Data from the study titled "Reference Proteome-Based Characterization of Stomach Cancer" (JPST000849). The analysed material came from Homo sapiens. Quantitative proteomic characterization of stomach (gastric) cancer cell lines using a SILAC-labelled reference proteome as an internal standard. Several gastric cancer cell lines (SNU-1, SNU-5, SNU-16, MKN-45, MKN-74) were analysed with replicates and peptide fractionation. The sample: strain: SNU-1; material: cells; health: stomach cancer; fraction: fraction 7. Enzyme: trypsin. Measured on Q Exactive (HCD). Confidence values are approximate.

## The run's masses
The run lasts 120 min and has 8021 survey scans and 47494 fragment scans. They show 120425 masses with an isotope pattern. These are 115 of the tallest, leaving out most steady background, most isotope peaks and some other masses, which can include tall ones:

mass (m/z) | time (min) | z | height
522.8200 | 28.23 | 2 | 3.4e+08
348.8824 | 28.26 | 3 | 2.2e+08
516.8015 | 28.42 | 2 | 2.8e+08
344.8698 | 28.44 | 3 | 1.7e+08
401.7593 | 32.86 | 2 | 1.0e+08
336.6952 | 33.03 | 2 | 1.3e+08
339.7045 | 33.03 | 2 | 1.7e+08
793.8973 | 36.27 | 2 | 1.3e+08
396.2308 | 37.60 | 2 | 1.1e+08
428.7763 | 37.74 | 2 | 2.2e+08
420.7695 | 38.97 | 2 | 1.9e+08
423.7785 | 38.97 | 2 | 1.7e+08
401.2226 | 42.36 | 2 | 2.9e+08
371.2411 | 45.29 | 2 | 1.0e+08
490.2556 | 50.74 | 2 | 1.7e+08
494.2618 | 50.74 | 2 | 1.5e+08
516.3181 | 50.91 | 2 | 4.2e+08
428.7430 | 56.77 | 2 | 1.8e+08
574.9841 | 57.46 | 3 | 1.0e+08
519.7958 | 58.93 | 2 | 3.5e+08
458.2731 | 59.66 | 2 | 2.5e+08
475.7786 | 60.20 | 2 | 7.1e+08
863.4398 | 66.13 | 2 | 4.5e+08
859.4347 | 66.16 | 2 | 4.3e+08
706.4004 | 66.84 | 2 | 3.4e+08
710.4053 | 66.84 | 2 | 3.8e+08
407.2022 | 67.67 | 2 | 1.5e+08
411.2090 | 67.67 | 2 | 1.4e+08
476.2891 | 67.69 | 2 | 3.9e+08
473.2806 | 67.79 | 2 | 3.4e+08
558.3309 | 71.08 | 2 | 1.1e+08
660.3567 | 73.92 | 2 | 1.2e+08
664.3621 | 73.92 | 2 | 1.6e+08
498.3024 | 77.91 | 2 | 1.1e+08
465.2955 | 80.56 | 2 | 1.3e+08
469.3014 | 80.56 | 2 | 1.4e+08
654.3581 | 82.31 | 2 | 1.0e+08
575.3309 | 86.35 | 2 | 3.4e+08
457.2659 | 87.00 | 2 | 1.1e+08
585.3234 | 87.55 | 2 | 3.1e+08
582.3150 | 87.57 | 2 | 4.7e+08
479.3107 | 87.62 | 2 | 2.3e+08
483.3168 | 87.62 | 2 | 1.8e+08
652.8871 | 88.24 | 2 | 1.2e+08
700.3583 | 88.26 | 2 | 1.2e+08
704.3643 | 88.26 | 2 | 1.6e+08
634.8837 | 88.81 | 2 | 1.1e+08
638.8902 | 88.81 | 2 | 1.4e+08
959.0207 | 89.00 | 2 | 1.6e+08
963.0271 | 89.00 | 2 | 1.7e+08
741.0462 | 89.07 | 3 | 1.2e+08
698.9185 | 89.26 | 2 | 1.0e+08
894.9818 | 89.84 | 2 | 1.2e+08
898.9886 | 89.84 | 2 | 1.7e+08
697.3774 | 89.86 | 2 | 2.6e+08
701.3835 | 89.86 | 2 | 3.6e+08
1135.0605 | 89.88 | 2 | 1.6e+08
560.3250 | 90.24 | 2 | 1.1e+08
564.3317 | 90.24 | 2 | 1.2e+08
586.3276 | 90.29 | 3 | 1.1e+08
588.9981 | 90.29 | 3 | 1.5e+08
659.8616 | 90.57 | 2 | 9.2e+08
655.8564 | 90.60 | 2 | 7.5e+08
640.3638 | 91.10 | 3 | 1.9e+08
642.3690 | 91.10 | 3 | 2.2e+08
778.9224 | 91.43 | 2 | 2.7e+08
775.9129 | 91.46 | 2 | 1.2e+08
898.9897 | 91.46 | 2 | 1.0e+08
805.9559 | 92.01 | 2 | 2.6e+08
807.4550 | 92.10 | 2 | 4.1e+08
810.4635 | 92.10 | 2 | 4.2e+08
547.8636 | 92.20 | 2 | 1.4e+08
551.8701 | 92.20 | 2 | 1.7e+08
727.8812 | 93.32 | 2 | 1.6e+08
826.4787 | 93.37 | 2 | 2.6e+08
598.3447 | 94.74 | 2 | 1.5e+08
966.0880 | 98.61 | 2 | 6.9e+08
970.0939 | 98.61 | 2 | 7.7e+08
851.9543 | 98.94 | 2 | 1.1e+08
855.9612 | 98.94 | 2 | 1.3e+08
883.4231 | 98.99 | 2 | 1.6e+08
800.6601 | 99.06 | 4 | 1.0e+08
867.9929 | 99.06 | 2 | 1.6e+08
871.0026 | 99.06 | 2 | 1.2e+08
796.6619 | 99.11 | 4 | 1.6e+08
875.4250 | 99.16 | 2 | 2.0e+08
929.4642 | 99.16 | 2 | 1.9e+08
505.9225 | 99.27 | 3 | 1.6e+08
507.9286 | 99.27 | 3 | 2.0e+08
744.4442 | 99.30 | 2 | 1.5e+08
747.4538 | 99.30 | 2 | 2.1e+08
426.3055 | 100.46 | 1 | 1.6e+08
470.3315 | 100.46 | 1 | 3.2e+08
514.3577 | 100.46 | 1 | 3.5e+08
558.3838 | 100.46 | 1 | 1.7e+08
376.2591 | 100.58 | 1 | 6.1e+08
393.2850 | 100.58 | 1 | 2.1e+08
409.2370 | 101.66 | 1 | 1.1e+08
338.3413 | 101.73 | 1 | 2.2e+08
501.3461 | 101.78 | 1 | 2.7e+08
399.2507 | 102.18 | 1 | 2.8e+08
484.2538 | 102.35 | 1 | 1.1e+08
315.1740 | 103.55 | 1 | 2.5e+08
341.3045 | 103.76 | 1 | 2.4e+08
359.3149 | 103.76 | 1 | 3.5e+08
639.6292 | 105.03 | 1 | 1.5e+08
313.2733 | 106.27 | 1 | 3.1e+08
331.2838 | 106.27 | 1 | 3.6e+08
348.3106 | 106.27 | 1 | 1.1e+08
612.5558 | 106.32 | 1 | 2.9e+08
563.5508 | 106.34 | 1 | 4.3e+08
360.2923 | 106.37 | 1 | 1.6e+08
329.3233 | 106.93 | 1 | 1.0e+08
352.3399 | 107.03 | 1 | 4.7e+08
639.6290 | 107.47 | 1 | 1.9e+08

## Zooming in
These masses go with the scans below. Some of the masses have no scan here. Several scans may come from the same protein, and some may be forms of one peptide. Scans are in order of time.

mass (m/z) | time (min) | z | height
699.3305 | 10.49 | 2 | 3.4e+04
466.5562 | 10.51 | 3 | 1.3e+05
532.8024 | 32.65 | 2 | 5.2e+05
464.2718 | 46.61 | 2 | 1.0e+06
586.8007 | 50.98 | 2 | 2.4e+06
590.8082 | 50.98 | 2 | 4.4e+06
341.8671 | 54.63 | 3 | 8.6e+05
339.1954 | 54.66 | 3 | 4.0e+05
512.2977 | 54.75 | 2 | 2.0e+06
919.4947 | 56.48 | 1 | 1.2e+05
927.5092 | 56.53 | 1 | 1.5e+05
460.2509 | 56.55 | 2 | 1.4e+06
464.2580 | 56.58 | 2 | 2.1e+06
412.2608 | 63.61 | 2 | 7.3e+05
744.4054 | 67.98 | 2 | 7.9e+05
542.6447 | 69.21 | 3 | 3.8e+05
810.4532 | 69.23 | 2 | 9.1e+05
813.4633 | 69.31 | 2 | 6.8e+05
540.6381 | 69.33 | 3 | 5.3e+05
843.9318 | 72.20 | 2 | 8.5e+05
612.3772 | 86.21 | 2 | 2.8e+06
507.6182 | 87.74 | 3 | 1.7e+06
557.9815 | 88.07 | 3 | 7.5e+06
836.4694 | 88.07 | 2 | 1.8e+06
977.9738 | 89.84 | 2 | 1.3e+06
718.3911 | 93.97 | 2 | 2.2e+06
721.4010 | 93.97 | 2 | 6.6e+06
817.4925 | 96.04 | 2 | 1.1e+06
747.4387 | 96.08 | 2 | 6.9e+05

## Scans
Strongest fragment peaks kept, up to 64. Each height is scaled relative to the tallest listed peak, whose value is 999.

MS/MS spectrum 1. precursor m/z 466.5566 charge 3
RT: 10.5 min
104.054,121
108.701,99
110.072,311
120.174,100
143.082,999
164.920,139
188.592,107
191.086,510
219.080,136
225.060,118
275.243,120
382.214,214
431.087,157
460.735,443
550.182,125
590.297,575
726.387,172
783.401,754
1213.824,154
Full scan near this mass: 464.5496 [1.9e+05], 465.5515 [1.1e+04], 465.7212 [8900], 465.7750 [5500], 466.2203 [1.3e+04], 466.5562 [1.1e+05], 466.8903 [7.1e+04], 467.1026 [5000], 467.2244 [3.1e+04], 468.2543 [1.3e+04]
Peak identities: 104.054 [imm M], 110.072 [imm H], 191.086 [a2], 219.080 [b2], 382.214 [y3], 460.735 [y9^2], 590.297 [y12^2], 726.387 [y7], 783.401 [y8]
What it could be:
1. SMTSAHGSASVNSR(+6) - fairly confident
Protein: Centrosomal protein of 170 kDa (CEP170, Q5SW79)

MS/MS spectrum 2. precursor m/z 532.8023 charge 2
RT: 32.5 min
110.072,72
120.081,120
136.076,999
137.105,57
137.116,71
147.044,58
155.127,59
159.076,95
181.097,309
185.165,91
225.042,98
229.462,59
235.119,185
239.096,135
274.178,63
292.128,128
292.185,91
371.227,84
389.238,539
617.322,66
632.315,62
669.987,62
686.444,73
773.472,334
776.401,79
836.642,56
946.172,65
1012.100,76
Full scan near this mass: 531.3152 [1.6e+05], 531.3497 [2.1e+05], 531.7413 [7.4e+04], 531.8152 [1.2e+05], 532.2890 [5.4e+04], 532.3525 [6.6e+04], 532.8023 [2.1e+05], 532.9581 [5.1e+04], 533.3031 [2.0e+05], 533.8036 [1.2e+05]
Peak identities: 110.072 [imm H], 136.076 [imm Y], 137.116 [y1-H2O], 155.127 [y1], 159.076 [int. SA], 235.119 [int. PH], 292.128 [b2], 292.185 [y2], 371.227 [y3-H2O], 389.238 [y3], 686.444 [y6], 773.472 [y7]
What it could be:
1. YQSALLPHK(+8) - confident
Protein: Transmembrane protein 126A (TMEM126A, Q9H061)

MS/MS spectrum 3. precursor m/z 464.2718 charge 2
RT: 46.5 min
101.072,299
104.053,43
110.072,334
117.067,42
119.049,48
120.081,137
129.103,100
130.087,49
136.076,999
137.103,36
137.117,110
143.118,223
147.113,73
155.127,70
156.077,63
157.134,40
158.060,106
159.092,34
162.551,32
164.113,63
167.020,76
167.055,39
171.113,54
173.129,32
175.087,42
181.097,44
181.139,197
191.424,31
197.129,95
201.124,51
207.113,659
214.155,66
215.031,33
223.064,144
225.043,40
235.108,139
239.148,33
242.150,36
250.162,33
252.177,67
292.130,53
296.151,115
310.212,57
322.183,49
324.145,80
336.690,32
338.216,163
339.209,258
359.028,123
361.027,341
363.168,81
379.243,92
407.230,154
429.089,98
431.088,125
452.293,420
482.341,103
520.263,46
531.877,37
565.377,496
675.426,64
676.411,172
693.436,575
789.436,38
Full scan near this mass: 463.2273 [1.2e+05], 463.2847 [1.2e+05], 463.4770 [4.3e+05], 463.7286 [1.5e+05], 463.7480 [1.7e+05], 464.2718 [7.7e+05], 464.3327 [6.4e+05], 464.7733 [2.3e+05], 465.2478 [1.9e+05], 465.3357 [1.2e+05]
Peak identities: 101.072 [imm Q], 136.076 [imm Y], 164.113 [y1-NH3], 173.129 [int. LS-CO], 181.139 [y1], 201.124 [int. LS], 207.113 [a2], 214.155 [int. QL-CO], 235.108 [b2], 242.150 [int. QL], 252.177 [y2], 292.130 [int. YQ], 322.183 [y3-NH3], 338.216 [y6-H2O^2], 339.209 [y3], 363.168 [b3], 452.293 [y4], 565.377 [y5], 675.426 [y6-H2O], 676.411 [y6-NH3], 693.436 [y6]
What it could be:
1. AYQLLSAR(+6) - confident
Protein: Solute carrier family 52, riboflavin transporter, member 2 (SLC52A2, Q9HAB3)

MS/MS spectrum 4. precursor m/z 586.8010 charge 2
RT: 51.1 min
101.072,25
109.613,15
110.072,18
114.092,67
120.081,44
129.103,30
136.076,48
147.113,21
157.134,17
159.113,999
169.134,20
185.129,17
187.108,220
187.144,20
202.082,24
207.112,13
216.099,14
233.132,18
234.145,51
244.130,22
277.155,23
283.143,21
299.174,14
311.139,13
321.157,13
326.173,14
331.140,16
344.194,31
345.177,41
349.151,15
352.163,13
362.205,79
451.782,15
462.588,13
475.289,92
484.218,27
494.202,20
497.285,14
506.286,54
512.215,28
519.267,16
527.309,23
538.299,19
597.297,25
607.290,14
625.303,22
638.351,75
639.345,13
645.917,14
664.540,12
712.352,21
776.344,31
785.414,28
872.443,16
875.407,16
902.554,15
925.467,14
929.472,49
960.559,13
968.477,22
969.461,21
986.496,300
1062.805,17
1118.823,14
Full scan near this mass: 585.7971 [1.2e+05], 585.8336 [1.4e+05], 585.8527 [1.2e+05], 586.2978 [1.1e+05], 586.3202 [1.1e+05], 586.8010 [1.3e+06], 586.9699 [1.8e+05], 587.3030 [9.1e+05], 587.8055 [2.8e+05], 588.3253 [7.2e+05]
Peak identities: 101.072 [imm Q], 120.081 [imm F], 129.103 [y1-H2O], 136.076 [imm Y], 147.113 [y1], 159.113 [a2], 187.108 [b2], 202.082 [int. GGS], 216.099 [int. QS], 234.145 [y2], 244.130 [b3], 277.155 [int. YL], 283.143 [b4-H2O], 311.139 [int. FY], 344.194 [y3-H2O], 345.177 [y3-NH3], 349.151 [int. GGSF], 362.205 [y3], 475.289 [y4], 638.351 [y5], 785.414 [y6], 872.443 [y7], 929.472 [y8], 968.477 [y9-H2O], 969.461 [y9-NH3], 986.496 [y9]
What it could be:
1. SVGGSFYLQSK - confident
Protein: Isoform 3 of Coronin-7 (CORO7, P57737-3) (or a close relative)

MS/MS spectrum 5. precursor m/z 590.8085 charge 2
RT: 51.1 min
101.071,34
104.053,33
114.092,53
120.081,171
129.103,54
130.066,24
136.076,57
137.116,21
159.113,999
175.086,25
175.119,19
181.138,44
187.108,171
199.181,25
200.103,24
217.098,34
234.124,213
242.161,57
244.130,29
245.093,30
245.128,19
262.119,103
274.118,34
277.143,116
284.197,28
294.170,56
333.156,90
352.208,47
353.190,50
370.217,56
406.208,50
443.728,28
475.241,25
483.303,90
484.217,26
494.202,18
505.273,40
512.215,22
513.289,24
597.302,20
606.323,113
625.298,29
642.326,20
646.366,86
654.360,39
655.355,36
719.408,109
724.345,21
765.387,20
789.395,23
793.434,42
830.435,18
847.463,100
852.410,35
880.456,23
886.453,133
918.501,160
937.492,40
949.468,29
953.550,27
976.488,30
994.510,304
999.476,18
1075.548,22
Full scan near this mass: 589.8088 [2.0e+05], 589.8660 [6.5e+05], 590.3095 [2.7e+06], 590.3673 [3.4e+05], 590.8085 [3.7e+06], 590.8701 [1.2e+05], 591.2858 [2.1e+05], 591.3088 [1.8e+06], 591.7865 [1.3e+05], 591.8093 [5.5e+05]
Relative to scan 4, this peptide measures about 8.01 Da heavier. Recurring here: that scan's b2 and b3. Shifted by that mass: that scan's y2 to 242.161, y3 to 370.217, y4 to 483.303, y5 to 646.366, y6 to 793.434.
Peak identities: 101.071 [imm Q], 120.081 [imm F], 136.076 [imm Y], 137.116 [y1-H2O], 159.113 [a2], 187.108 [b2], 242.161 [y2], 244.130 [b3], 352.208 [y3-H2O], 353.190 [y3-NH3], 370.217 [y3], 483.303 [y4], 646.366 [y5], 793.434 [y6], 937.492 [y8], 994.510 [y9]
What it could be:
1. SVGGSFYLQSK(+8) - confident
Protein: Isoform 3 of Coronin-7 (CORO7, P57737-3) (or a close relative)

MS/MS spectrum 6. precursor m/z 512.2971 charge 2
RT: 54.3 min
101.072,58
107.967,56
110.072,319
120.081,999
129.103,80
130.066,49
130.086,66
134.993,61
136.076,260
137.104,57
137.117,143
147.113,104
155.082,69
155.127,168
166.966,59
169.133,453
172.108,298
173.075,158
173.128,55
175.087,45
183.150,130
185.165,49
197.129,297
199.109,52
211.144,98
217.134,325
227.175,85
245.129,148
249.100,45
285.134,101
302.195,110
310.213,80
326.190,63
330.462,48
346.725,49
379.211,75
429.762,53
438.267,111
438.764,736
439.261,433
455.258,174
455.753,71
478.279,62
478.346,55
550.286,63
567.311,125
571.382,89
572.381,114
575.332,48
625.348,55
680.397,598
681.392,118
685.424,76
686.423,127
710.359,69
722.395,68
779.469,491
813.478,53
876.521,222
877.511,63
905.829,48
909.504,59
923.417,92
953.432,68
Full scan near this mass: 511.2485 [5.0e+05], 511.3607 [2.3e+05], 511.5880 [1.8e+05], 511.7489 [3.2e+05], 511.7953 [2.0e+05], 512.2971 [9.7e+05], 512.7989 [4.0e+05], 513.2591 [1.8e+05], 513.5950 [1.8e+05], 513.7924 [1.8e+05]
Peak identities: 101.072 [imm Q], 110.072 [imm H], 120.081 [imm F], 137.117 [y1-H2O], 155.127 [y1], 169.133 [int. PV-CO], 197.129 [int. PV], 217.134 [a2], 245.129 [b2], 285.134 [int. HF], 302.195 [y2], 310.213 [int. PVI], 326.190 [b3-H2O], 379.211 [int. IQH], 438.764 [y7^2], 439.261 [y3], 478.279 [int. VIQH], 550.286 [y4-NH3], 567.311 [y4], 575.332 [int. PVIQH], 680.397 [y5], 722.395 [b6], 779.469 [y6], 876.521 [y7]
What it could be:
1. FPVIQHFK(+8) - confident
Protein: Serine/threonine-protein phosphatase 2A activator (PTPA, Q15257)

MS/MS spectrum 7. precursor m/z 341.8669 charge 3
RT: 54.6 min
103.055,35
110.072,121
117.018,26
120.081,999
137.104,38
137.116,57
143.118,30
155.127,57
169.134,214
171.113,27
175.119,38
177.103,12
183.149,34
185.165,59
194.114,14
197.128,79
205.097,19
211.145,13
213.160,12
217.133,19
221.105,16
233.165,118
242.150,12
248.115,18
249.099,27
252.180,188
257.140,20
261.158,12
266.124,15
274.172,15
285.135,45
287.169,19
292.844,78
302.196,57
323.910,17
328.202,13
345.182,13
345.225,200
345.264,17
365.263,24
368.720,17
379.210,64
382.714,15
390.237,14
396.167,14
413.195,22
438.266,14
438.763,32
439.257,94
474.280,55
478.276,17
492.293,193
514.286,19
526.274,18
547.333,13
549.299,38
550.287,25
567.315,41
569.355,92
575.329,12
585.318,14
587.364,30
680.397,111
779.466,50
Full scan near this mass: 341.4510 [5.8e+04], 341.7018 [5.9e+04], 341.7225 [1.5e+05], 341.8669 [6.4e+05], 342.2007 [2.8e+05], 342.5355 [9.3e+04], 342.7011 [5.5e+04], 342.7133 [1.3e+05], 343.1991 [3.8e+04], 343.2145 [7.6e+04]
Same neutral mass as scan 6, at another charge and at about the same time. Recurring here: scan 6's y1, y2, y3, y4, y5, y6 and y7^2.
Peak identities: 110.072 [imm H], 120.081 [imm F], 137.116 [y1-H2O], 155.127 [y1], 169.134 [int. PV-CO], 185.165 [int. VI-CO], 197.128 [int. PV], 213.160 [int. VI], 217.133 [a2], 242.150 [int. IQ], 257.140 [int. HF-CO], 266.124 [int. QH], 285.135 [int. HF], 292.844 [y7^3], 302.196 [y2], 379.210 [int. IQH], 390.237 [y6^2], 413.195 [int. QHF], 438.763 [y7^2], 439.257 [y3], 478.276 [int. VIQH], 526.274 [int. IQHF], 549.299 [y4-H2O], 550.287 [y4-NH3], 567.315 [y4], 575.329 [int. PVIQH], 680.397 [y5], 779.466 [y6]
What it could be:
1. FPVIQHFK(+8) - confident
Protein: Serine/threonine-protein phosphatase 2A activator (PTPA, Q15257)

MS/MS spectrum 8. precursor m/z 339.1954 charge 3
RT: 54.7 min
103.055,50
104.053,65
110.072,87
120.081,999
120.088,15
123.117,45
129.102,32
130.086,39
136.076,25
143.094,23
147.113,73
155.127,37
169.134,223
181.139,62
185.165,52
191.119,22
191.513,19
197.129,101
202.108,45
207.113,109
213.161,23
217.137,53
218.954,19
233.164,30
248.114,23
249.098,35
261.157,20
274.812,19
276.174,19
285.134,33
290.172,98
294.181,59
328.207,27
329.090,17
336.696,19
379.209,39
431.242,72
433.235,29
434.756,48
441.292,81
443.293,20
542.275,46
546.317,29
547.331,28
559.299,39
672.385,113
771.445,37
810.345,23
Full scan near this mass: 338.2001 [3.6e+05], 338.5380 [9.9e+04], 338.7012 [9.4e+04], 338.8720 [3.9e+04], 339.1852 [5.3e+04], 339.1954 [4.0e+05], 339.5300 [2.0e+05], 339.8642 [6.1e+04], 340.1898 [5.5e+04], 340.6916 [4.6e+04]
Compared with scan 7, this peptide measures about 8.01 Da lighter. Moved by the same mass: scan 7's y1 to 147.113, y2 to 294.181, y3 to 431.242, y4 to 559.299, y5 to 672.385.
Peak identities: 110.072 [imm H], 120.081 [imm F], 129.102 [y1-H2O], 130.086 [y1-NH3], 147.113 [y1], 169.134 [int. PV-CO], 185.165 [int. VI-CO], 197.129 [int. PV], 213.161 [int. VI], 217.137 [a2], 285.134 [int. HF], 290.172 [y7^3], 294.181 [y2], 336.696 [y5^2], 379.209 [int. IQH], 431.242 [y3], 434.756 [y7^2], 542.275 [y4-NH3], 559.299 [y4], 672.385 [y5], 771.445 [y6]
What it could be:
1. FPVIQHFK - confident
Protein: Serine/threonine-protein phosphatase 2A activator (PTPA, Q15257)

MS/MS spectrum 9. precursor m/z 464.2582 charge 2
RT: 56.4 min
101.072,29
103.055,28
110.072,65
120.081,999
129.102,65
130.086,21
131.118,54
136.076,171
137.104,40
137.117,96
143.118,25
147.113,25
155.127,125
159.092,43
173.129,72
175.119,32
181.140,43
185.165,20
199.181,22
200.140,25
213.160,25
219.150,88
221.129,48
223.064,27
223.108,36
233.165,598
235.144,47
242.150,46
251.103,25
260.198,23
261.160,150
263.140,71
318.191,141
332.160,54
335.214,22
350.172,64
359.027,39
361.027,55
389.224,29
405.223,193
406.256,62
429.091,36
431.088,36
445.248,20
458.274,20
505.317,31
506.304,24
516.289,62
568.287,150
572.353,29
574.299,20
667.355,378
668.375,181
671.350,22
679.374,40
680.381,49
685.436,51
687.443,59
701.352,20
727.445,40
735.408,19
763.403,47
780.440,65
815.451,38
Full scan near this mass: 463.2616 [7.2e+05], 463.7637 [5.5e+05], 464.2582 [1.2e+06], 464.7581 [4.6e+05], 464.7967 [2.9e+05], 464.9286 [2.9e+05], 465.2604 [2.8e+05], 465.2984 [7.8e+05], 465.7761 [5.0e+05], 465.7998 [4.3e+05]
Peak identities: 120.081 [imm F], 136.076 [imm Y], 137.117 [y1-H2O], 155.127 [y1], 185.165 [int. IV-CO], 213.160 [int. IV], 223.108 [int. YS-CO], 233.165 [a2], 235.144 [int. VY-CO], 251.103 [int. YS], 261.160 [b2], 263.140 [int. VY], 318.191 [y2], 332.160 [int. VYS-H2O], 350.172 [int. VYS], 405.223 [y3], 568.287 [y4], 667.355 [y5], 780.440 [y6]
What it could be:
1. FIVYSYK(+8) - confident
Protein: Glia maturation factor beta (GMFB, P60983)

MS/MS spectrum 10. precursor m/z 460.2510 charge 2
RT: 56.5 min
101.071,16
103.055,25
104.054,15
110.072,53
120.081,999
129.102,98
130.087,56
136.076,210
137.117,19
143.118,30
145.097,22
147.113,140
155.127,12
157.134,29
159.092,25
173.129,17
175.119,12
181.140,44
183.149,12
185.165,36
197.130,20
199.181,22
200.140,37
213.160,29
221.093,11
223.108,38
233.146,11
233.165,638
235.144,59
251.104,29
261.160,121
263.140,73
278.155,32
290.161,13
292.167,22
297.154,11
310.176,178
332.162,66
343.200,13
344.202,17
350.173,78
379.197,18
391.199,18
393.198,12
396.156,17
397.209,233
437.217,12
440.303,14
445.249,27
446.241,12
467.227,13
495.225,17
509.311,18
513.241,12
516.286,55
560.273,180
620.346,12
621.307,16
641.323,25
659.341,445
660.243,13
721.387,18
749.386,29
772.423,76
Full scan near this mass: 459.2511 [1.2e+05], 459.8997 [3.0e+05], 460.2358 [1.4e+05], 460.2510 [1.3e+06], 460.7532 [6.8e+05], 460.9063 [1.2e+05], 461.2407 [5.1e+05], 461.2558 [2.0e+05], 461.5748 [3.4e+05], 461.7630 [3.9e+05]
Against scan 9, the neutral mass is about 8.01 Da lighter. Shared peaks include scan 9's b2. Moved by the same mass: that scan's y1 to 147.113, y2 to 310.176, y3 to 397.209, y4 to 560.273, y5 to 659.341.
Peak identities: 120.081 [imm F], 129.102 [y1-H2O], 130.087 [y1-NH3], 136.076 [imm Y], 147.113 [y1], 185.165 [int. IV-CO], 213.160 [int. IV], 223.108 [int. YS-CO], 233.165 [a2], 235.144 [int. VY-CO], 251.104 [int. YS], 261.160 [b2], 263.140 [int. VY], 292.167 [y2-H2O], 310.176 [y2], 332.162 [int. VYS-H2O], 350.173 [int. VYS], 379.197 [y3-H2O], 397.209 [y3], 560.273 [y4], 659.341 [y5], 772.423 [y6]
What it could be:
1. FIVYSYK - confident
Protein: Glia maturation factor beta (GMFB, P60983)

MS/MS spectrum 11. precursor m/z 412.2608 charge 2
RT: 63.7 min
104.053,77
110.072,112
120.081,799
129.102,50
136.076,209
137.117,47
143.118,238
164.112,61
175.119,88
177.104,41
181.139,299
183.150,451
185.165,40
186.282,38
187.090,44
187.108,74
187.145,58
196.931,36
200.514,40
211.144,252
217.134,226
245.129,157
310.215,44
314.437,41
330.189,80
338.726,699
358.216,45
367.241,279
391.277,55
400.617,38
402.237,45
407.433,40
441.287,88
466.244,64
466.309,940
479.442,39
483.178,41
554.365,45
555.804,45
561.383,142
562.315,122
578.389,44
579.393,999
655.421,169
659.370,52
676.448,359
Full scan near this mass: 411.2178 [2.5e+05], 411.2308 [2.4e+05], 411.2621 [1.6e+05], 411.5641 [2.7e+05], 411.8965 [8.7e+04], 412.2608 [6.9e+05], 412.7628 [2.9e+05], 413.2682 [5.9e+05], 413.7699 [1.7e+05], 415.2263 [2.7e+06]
Peak identities: 120.081 [imm F], 164.112 [y1-NH3], 181.139 [y1], 183.150 [int. PL-CO], 187.108 [int. VS], 211.144 [int. PL], 217.134 [a2], 245.129 [b2], 310.215 [int. PLV], 338.726 [y6^2], 358.216 [b3], 367.241 [y3], 466.309 [y4], 561.383 [y5-H2O], 579.393 [y5], 676.448 [y6]
What it could be:
1. FPLVSVR(+6) - confident
Protein: FAD synthase (FLAD1, Q8NFF5)

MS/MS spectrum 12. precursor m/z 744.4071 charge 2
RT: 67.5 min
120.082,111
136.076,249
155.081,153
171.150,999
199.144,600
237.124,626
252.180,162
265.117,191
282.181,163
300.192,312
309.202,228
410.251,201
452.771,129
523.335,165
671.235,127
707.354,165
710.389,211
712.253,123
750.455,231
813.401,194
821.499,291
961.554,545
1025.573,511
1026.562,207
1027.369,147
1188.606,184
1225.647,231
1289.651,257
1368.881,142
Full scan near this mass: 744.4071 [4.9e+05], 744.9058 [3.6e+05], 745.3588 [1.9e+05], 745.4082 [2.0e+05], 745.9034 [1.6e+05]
Peak identities: 136.076 [imm Y], 155.081 [int. GP], 171.150 [a2], 199.144 [b2], 237.124 [int. TY-CO], 252.180 [y2], 265.117 [int. TY], 282.181 [b3-H2O], 300.192 [b3], 309.202 [y3], 410.251 [y4], 523.335 [y5], 750.455 [y7], 821.499 [y8], 961.554 [y10-CH4SO], 1025.573 [y10], 1188.606 [y11], 1289.651 [y12]
What it could be:
1. VVTYGM(ox)ANLLTGPK(+8) - confident
Protein: Synaptic vesicle membrane protein VAT-1 homolog (VAT1, Q99536)

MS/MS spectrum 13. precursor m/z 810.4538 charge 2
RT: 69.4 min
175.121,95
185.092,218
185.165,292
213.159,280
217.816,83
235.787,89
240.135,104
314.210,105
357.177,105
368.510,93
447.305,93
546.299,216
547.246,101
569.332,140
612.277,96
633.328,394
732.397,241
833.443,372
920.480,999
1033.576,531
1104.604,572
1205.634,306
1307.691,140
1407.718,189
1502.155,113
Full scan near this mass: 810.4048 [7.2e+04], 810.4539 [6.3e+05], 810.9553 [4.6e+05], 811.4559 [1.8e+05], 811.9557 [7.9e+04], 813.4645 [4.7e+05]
Peak identities: 175.121 [y1], 185.165 [a2], 213.159 [b2], 314.210 [b3], 546.299 [y5], 569.332 [b6-H2O], 633.328 [y6], 732.397 [y7], 833.443 [y8], 920.480 [y9], 1033.576 [y10], 1104.604 [y11], 1205.634 [y12], 1407.718 [y14]
What it could be:
1. VLTTTALSTVSSGVQR - confident
Protein: CLIP-associating protein 2 (CLASP2, O75122)

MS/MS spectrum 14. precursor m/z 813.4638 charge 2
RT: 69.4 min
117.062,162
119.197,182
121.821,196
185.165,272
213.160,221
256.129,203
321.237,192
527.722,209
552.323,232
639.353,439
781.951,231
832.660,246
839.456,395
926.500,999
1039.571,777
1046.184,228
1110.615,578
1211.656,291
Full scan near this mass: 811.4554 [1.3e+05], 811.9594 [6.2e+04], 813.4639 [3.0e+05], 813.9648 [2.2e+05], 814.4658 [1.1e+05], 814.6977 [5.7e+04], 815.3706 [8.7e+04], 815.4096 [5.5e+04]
Compared with scan 13, this peptide measures about 6.02 Da heavier. The peaks in common include scan 13's b2. Moved by the same mass: that scan's y5 to 552.323, y6 to 639.353, y8 to 839.456, y9 to 926.500, y11 to 1110.615.
Peak identities: 185.165 [a2], 213.160 [b2], 552.323 [y5], 639.353 [y6], 839.456 [y8], 926.500 [y9], 1039.571 [y10], 1110.615 [y11], 1211.656 [y12]
What it could be:
1. VLTTTALSTVSSGVQR(+6) - confident
Protein: CLIP-associating protein 2 (CLASP2, O75122)

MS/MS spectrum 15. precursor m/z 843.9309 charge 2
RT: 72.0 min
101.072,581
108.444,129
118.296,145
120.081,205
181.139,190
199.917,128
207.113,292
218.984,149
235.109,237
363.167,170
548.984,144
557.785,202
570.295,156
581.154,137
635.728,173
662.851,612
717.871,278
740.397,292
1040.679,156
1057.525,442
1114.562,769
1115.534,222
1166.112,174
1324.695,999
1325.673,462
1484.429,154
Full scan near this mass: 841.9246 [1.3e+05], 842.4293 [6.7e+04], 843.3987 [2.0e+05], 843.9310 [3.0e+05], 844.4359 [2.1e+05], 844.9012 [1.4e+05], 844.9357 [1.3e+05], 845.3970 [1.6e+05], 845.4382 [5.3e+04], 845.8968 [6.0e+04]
Peak identities: 101.072 [imm Q], 120.081 [imm F], 181.139 [y1], 207.113 [a2], 235.109 [b2], 363.167 [b3], 557.785 [y11^2], 570.295 [y5], 662.851 [y13^2], 717.871 [y14-H2O^2], 740.397 [y7], 1057.525 [y10], 1114.562 [y11], 1324.695 [y13]
What it could be:
1. SFQPLGPGYGISQSSR(+6) - fairly confident
Protein: a variant or close relative of CLIP-associating protein 2 (CLASP2, O75122)

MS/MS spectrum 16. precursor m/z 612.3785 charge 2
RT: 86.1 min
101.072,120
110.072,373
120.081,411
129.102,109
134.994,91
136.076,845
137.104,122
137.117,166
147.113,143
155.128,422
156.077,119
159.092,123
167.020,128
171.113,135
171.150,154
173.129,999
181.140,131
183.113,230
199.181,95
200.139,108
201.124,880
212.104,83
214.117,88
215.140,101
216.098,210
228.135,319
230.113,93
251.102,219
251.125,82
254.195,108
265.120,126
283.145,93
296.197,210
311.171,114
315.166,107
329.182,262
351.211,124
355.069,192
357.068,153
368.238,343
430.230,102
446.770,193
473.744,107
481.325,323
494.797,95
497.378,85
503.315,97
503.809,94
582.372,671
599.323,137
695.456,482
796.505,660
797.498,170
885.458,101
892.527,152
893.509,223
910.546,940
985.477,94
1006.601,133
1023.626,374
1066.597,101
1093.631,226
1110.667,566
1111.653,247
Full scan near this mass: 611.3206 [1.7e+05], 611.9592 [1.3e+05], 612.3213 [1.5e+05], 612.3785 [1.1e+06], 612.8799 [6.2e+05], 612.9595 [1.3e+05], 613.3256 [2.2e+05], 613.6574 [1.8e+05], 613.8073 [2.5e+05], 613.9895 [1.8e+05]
Peak identities: 137.117 [y1-H2O], 155.128 [y1], 173.129 [a2], 183.113 [b2-H2O], 200.139 [int. LN-CO], 201.124 [b2], 214.117 [int. NV], 215.140 [int. TL], 216.098 [int. NT], 228.135 [int. LN], 254.195 [y2], 296.197 [b3-H2O], 311.171 [int. LNT-H2O], 315.166 [int. SLN], 329.182 [int. LNT], 351.211 [y3-NH3], 368.238 [y3], 430.230 [int. NTLT], 446.770 [y8-H2O^2], 481.325 [y4], 503.315 [y9-H2O^2], 503.809 [y9-NH3^2], 582.372 [y5], 695.456 [y6], 796.505 [y7], 892.527 [y8-H2O], 910.546 [y8], 1006.601 [y9-NH3], 1023.626 [y9], 1093.631 [y10-NH3], 1110.667 [y10]
What it could be:
1. ISLNTLTLNVK(+8) - confident
Protein: Flotillin-1 (FLOT1, O75955)

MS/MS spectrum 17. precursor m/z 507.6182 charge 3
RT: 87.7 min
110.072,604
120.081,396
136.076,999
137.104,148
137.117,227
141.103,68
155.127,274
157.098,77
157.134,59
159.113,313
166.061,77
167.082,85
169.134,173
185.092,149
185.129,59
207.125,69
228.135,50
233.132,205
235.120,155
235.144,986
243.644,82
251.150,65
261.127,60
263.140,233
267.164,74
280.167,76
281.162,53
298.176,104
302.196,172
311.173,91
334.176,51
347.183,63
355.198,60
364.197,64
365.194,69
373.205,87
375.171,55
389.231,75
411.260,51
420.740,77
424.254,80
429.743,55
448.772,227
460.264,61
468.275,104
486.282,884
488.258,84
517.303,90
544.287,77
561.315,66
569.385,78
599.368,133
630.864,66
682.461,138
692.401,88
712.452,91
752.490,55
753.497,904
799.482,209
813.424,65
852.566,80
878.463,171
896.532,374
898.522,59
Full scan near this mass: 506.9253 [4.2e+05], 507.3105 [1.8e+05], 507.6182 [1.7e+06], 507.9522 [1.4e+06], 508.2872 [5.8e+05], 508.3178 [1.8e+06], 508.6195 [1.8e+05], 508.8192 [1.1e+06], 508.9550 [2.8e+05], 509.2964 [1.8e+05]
Peak identities: 110.072 [imm H], 120.081 [imm F], 137.117 [y1-H2O], 155.127 [y1], 233.132 [a2], 243.644 [y4^2], 261.127 [b2], 280.167 [int. PSL-H2O], 298.176 [int. PSL], 302.196 [y2], 311.173 [b3-CH4SO], 365.194 [int. NIH], 375.171 [b3], 389.231 [y3], 411.260 [int. PSLL], 424.254 [b4-CH4SO], 448.772 [y8^2], 460.264 [a4], 468.275 [y4-H2O], 486.282 [y4], 488.258 [b4], 517.303 [y9^2], 561.315 [b5-CH4SO], 599.368 [y5], 630.864 [y11^2], 712.452 [y6], 799.482 [y7], 896.532 [y8]
What it could be:
1. M(ox)LNIHPSLLPSFK(+8) - confident
Protein: Trifunctional purine biosynthetic protein adenosine-3 (GART, P22102)

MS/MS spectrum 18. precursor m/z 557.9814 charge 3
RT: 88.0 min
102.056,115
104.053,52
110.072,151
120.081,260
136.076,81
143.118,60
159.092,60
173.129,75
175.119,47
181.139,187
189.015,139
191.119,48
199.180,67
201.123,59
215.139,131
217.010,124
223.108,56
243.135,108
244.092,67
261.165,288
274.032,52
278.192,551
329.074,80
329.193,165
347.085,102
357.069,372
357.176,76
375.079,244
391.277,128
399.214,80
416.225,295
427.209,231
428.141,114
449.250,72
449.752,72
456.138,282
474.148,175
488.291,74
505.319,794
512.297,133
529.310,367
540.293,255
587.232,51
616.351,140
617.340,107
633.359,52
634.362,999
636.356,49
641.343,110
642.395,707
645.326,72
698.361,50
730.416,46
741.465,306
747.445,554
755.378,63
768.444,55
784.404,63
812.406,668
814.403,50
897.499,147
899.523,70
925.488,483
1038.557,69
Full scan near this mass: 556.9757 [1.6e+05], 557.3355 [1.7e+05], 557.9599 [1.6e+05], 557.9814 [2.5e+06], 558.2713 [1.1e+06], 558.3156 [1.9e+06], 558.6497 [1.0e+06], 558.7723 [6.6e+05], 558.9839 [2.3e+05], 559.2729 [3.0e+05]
Peak identities: 102.056 [imm E], 110.072 [imm H], 120.081 [imm F], 181.139 [y1], 191.119 [a2], 215.139 [int. IT], 243.135 [int. LE], 244.092 [int. EN], 261.165 [y2-NH3], 278.192 [y2], 357.176 [int. LEN], 391.277 [y3], 399.214 [a4], 427.209 [b4], 488.291 [y4-NH3], 505.319 [y4], 512.297 [a5], 540.293 [b5], 616.351 [y5-H2O], 617.340 [y5-NH3], 634.362 [y5], 641.343 [b6], 698.361 [b7], 730.416 [y6-NH3], 747.445 [y6], 755.378 [b8], 812.406 [b9], 897.499 [a10], 925.488 [b10]
What it could be:
1. AFAHITGGGLLENIPR(+6) - confident
Protein: Trifunctional purine biosynthetic protein adenosine-3 (GART, P22102)

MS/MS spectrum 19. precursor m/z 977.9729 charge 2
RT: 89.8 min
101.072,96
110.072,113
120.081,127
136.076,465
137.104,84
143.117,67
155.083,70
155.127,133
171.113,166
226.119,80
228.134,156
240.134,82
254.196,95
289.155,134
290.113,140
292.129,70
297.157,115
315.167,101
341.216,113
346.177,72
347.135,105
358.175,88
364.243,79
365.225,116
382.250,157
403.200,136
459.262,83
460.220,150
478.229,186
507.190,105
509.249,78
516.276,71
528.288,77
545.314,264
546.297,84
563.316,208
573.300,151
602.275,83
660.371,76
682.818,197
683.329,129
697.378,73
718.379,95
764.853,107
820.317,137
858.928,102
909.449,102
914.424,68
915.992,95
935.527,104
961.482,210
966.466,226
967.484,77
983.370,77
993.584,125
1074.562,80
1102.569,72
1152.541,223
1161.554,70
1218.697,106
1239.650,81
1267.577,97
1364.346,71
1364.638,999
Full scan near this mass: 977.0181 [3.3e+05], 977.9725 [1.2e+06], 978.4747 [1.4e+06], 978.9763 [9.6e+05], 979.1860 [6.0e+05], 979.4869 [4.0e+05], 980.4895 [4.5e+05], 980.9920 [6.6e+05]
Peak identities: 101.072 [imm Q], 136.076 [imm Y], 143.117 [a2], 155.127 [y1], 171.113 [b2], 228.134 [int. QV], 254.196 [y2], 292.129 [int. YQ], 315.167 [int. GLGS], 341.216 [b4], 364.243 [y3-H2O], 365.225 [y3-NH3], 382.250 [y3], 528.288 [y4-NH3], 545.314 [y4], 573.300 [b6-H2O], 682.818 [y11^2], 909.449 [y7], 966.466 [y8], 1152.541 [y9], 1267.577 [y10], 1364.638 [y11]
What it could be:
1. LGLGSYPDWGSNYYQVK(+8) - confident
Protein: FAD synthase (FLAD1, Q8NFF5)

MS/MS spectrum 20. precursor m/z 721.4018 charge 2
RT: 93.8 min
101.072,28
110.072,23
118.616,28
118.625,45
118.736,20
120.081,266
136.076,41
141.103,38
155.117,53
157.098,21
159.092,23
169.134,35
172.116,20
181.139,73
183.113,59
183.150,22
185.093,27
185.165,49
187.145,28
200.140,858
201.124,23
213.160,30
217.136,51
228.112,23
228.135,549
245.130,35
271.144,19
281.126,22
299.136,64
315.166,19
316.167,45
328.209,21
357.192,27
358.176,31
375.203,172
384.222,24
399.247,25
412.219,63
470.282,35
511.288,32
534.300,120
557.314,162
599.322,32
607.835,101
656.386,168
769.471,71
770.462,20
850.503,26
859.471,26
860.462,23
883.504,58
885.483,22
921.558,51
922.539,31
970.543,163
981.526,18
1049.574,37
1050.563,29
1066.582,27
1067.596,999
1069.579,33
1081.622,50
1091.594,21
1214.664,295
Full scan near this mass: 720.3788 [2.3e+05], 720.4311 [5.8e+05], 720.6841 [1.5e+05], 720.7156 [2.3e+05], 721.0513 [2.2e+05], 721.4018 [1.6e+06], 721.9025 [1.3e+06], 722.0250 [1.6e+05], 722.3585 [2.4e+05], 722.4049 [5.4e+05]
Peak identities: 120.081 [imm F], 157.098 [int. PS-CO], 181.139 [y1], 185.093 [int. PS], 185.165 [int. LV-CO], 200.140 [a2], 213.160 [int. LV], 217.136 [int. FP-CO], 228.135 [b2], 245.130 [int. FP], 281.126 [int. PSN-H2O], 299.136 [int. PSN], 315.166 [int. SNL], 328.209 [y2], 357.192 [b3-H2O], 358.176 [b3-NH3], 375.203 [b3], 399.247 [y3], 412.219 [int. PSNL], 470.282 [y4], 511.288 [int. PSNLV], 534.300 [y10^2], 557.314 [y5], 599.322 [y11-NH3^2], 607.835 [y11^2], 656.386 [y6], 769.471 [y7], 883.504 [y8], 885.483 [b8], 970.543 [y9], 1050.563 [y10-NH3], 1067.596 [y10], 1214.664 [y11]
What it could be:
1. NIFPSNLVSAAFR(+6) - confident
Protein: Neutral amino acid transporter B(0) (SLC1A5, Q15758)

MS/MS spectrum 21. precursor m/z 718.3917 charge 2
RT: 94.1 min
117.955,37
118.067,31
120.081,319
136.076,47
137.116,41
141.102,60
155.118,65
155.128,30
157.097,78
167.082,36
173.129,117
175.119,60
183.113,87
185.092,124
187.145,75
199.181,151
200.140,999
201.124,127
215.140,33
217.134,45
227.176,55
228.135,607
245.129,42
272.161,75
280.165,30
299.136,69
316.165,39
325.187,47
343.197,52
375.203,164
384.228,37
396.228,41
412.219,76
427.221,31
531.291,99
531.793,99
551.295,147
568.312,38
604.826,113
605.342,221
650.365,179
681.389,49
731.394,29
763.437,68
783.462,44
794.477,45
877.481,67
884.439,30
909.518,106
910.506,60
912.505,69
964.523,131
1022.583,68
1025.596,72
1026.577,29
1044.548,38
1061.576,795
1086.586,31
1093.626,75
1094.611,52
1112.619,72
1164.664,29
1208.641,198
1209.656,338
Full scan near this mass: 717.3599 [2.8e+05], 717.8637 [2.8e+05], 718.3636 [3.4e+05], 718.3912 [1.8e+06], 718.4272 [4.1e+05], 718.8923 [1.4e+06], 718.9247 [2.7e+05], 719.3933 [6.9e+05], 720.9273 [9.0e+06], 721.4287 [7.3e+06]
Against scan 20, the neutral mass is about 6.02 Da lighter. Shared peaks include scan 20's b2 and b3. Shifted by that mass: that scan's y1 to 175.119, y5 to 551.295, y6 to 650.365, y9 to 964.523, y10 to 1061.576.
Peak identities: 120.081 [imm F], 157.097 [int. PS-CO], 167.082 [int. PS-H2O], 175.119 [y1], 185.092 [int. PS], 200.140 [a2], 217.134 [int. FP-CO], 228.135 [b2], 245.129 [int. FP], 299.136 [int. PSN], 375.203 [b3], 412.219 [int. PSNL], 531.291 [y10^2], 531.793 [y10^2+i], 551.295 [y5], 604.826 [y11^2], 650.365 [y6], 964.523 [y9], 1044.548 [y10-NH3], 1061.576 [y10], 1208.641 [y11]
What it could be:
1. NIFPSNLVSAAFR - confident
Protein: Neutral amino acid transporter B(0) (SLC1A5, Q15758)

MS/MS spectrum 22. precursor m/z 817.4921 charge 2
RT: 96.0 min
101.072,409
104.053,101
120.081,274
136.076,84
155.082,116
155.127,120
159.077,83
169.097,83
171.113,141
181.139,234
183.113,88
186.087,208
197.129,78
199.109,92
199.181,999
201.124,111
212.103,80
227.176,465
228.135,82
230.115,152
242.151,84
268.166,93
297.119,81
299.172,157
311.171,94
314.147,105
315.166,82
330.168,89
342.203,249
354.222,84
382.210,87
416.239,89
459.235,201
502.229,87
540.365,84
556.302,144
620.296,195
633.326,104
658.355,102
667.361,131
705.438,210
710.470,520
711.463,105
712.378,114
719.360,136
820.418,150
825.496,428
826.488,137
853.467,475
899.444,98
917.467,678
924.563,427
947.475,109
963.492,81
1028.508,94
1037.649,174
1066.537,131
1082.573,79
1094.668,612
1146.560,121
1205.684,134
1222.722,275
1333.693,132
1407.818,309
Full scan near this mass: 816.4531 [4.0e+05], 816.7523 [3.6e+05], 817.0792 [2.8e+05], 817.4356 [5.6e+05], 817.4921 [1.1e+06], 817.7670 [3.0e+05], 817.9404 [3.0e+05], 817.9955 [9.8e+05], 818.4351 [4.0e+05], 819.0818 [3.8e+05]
Peak identities: 101.072 [imm Q], 120.081 [imm F], 171.113 [int. IG], 181.139 [y1], 186.087 [int. GQ], 199.181 [a2], 227.176 [b2], 299.172 [int. IGQ], 314.147 [int. GQQ], 540.365 [y4], 710.470 [y6], 825.496 [y7], 924.563 [y8], 1037.649 [y9], 1094.668 [y10], 1222.722 [y11], 1407.818 [y13]
What it could be:
1. LIGQQGLVDGLFLVR(+6) - confident
Protein: Growth factor receptor-bound protein 7 (GRB7, Q14451)

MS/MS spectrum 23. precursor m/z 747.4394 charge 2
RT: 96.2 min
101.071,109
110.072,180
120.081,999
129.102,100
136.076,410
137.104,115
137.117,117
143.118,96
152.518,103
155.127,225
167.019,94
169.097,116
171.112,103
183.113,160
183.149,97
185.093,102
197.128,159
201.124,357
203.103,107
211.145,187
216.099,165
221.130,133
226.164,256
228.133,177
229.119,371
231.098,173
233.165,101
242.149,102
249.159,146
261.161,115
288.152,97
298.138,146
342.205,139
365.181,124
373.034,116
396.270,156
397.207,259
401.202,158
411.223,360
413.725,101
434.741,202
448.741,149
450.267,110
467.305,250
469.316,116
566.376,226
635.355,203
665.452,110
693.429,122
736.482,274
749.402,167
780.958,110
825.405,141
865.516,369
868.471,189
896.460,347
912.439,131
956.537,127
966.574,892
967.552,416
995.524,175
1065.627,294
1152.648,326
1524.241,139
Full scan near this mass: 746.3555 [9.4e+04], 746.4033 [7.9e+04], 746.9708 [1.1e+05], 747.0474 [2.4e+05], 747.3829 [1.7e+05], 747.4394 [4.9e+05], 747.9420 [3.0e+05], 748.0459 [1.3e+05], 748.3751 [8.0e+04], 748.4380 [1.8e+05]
Peak identities: 137.117 [y1-H2O], 155.127 [y1], 201.124 [a2], 226.164 [y2], 228.133 [int. VAG], 229.119 [b2], 242.149 [int. AGI], 342.205 [b3], 396.270 [y4], 401.202 [int. VTEA], 411.223 [b4-H2O], 467.305 [y5], 566.376 [y6], 665.452 [y7], 736.482 [y8], 865.516 [y9], 966.574 [y10], 1065.627 [y11]
What it could be:
1. LDLSVTEAVVAGIAK(+8) - confident
Protein: Trifunctional purine biosynthetic protein adenosine-3 (GART, P22102)

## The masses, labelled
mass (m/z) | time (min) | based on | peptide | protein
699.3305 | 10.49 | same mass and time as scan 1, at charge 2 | SMTSAHGSASVNSR(+6) | CEP170
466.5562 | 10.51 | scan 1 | SMTSAHGSASVNSR(+6) | CEP170
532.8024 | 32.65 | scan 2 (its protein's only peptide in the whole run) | YQSALLPHK(+8) | TMEM126A (rests on one peptide)
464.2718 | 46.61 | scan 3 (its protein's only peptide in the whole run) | AYQLLSAR(+6) | SLC52A2 (rests on one peptide)
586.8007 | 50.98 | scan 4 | SVGGSFYLQSK | CORO7 (or a close relative)
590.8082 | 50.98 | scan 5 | SVGGSFYLQSK(+8) | CORO7 (or a close relative)
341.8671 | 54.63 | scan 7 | FPVIQHFK(+8) | PTPA
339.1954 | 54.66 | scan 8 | FPVIQHFK | PTPA
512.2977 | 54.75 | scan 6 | FPVIQHFK(+8) | PTPA
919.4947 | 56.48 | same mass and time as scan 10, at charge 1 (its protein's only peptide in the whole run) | FIVYSYK | GMFB (rests on one peptide)
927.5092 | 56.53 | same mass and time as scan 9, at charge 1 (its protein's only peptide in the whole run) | FIVYSYK(+8) | GMFB (rests on one peptide)
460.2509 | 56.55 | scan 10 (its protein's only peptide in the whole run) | FIVYSYK | GMFB (rests on one peptide)
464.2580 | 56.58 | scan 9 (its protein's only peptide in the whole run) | FIVYSYK(+8) | GMFB (rests on one peptide)
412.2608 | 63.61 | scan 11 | FPLVSVR(+6) | FLAD1
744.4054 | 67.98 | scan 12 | VVTYGM(ox)ANLLTGPK(+8) | VAT1
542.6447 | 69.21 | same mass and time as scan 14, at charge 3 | VLTTTALSTVSSGVQR(+6) | CLASP2
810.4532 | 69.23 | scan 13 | VLTTTALSTVSSGVQR | CLASP2
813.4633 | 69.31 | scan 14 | VLTTTALSTVSSGVQR(+6) | CLASP2
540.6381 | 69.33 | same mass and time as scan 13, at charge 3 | VLTTTALSTVSSGVQR | CLASP2
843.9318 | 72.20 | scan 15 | SFQPLGPGYGISQSSR(+6) | a variant or close relative of CLASP2
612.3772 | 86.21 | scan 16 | ISLNTLTLNVK(+8) | FLOT1
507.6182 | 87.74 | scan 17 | M(ox)LNIHPSLLPSFK(+8) | GART
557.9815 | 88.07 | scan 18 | AFAHITGGGLLENIPR(+6) | GART
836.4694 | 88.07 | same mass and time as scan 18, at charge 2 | AFAHITGGGLLENIPR(+6) | GART
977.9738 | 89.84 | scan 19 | LGLGSYPDWGSNYYQVK(+8) | FLAD1
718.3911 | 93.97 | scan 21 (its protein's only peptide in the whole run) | NIFPSNLVSAAFR | SLC1A5 (rests on one peptide)
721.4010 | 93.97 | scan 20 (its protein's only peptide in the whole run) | NIFPSNLVSAAFR(+6) | SLC1A5 (rests on one peptide)
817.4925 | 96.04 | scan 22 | LIGQQGLVDGLFLVR(+6) | GRB7
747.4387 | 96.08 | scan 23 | LDLSVTEAVVAGIAK(+8) | GART

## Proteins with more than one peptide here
- Scans 11 and 19: 2 peptides of FAD synthase (FLAD1, Q8NFF5). These scans cover residues 243-249 and 308-324 of its 587 residues.
- Scans 13, 14 and 15: 2 peptides of CLIP-associating protein 2 (CLASP2, O75122) or of its close relatives.
- Scans 17, 18 and 23: 3 peptides of Trifunctional purine biosynthetic protein adenosine-3 (GART, P22102). These scans cover residues 543-557, 677-692 and 911-923 of its 1010 residues.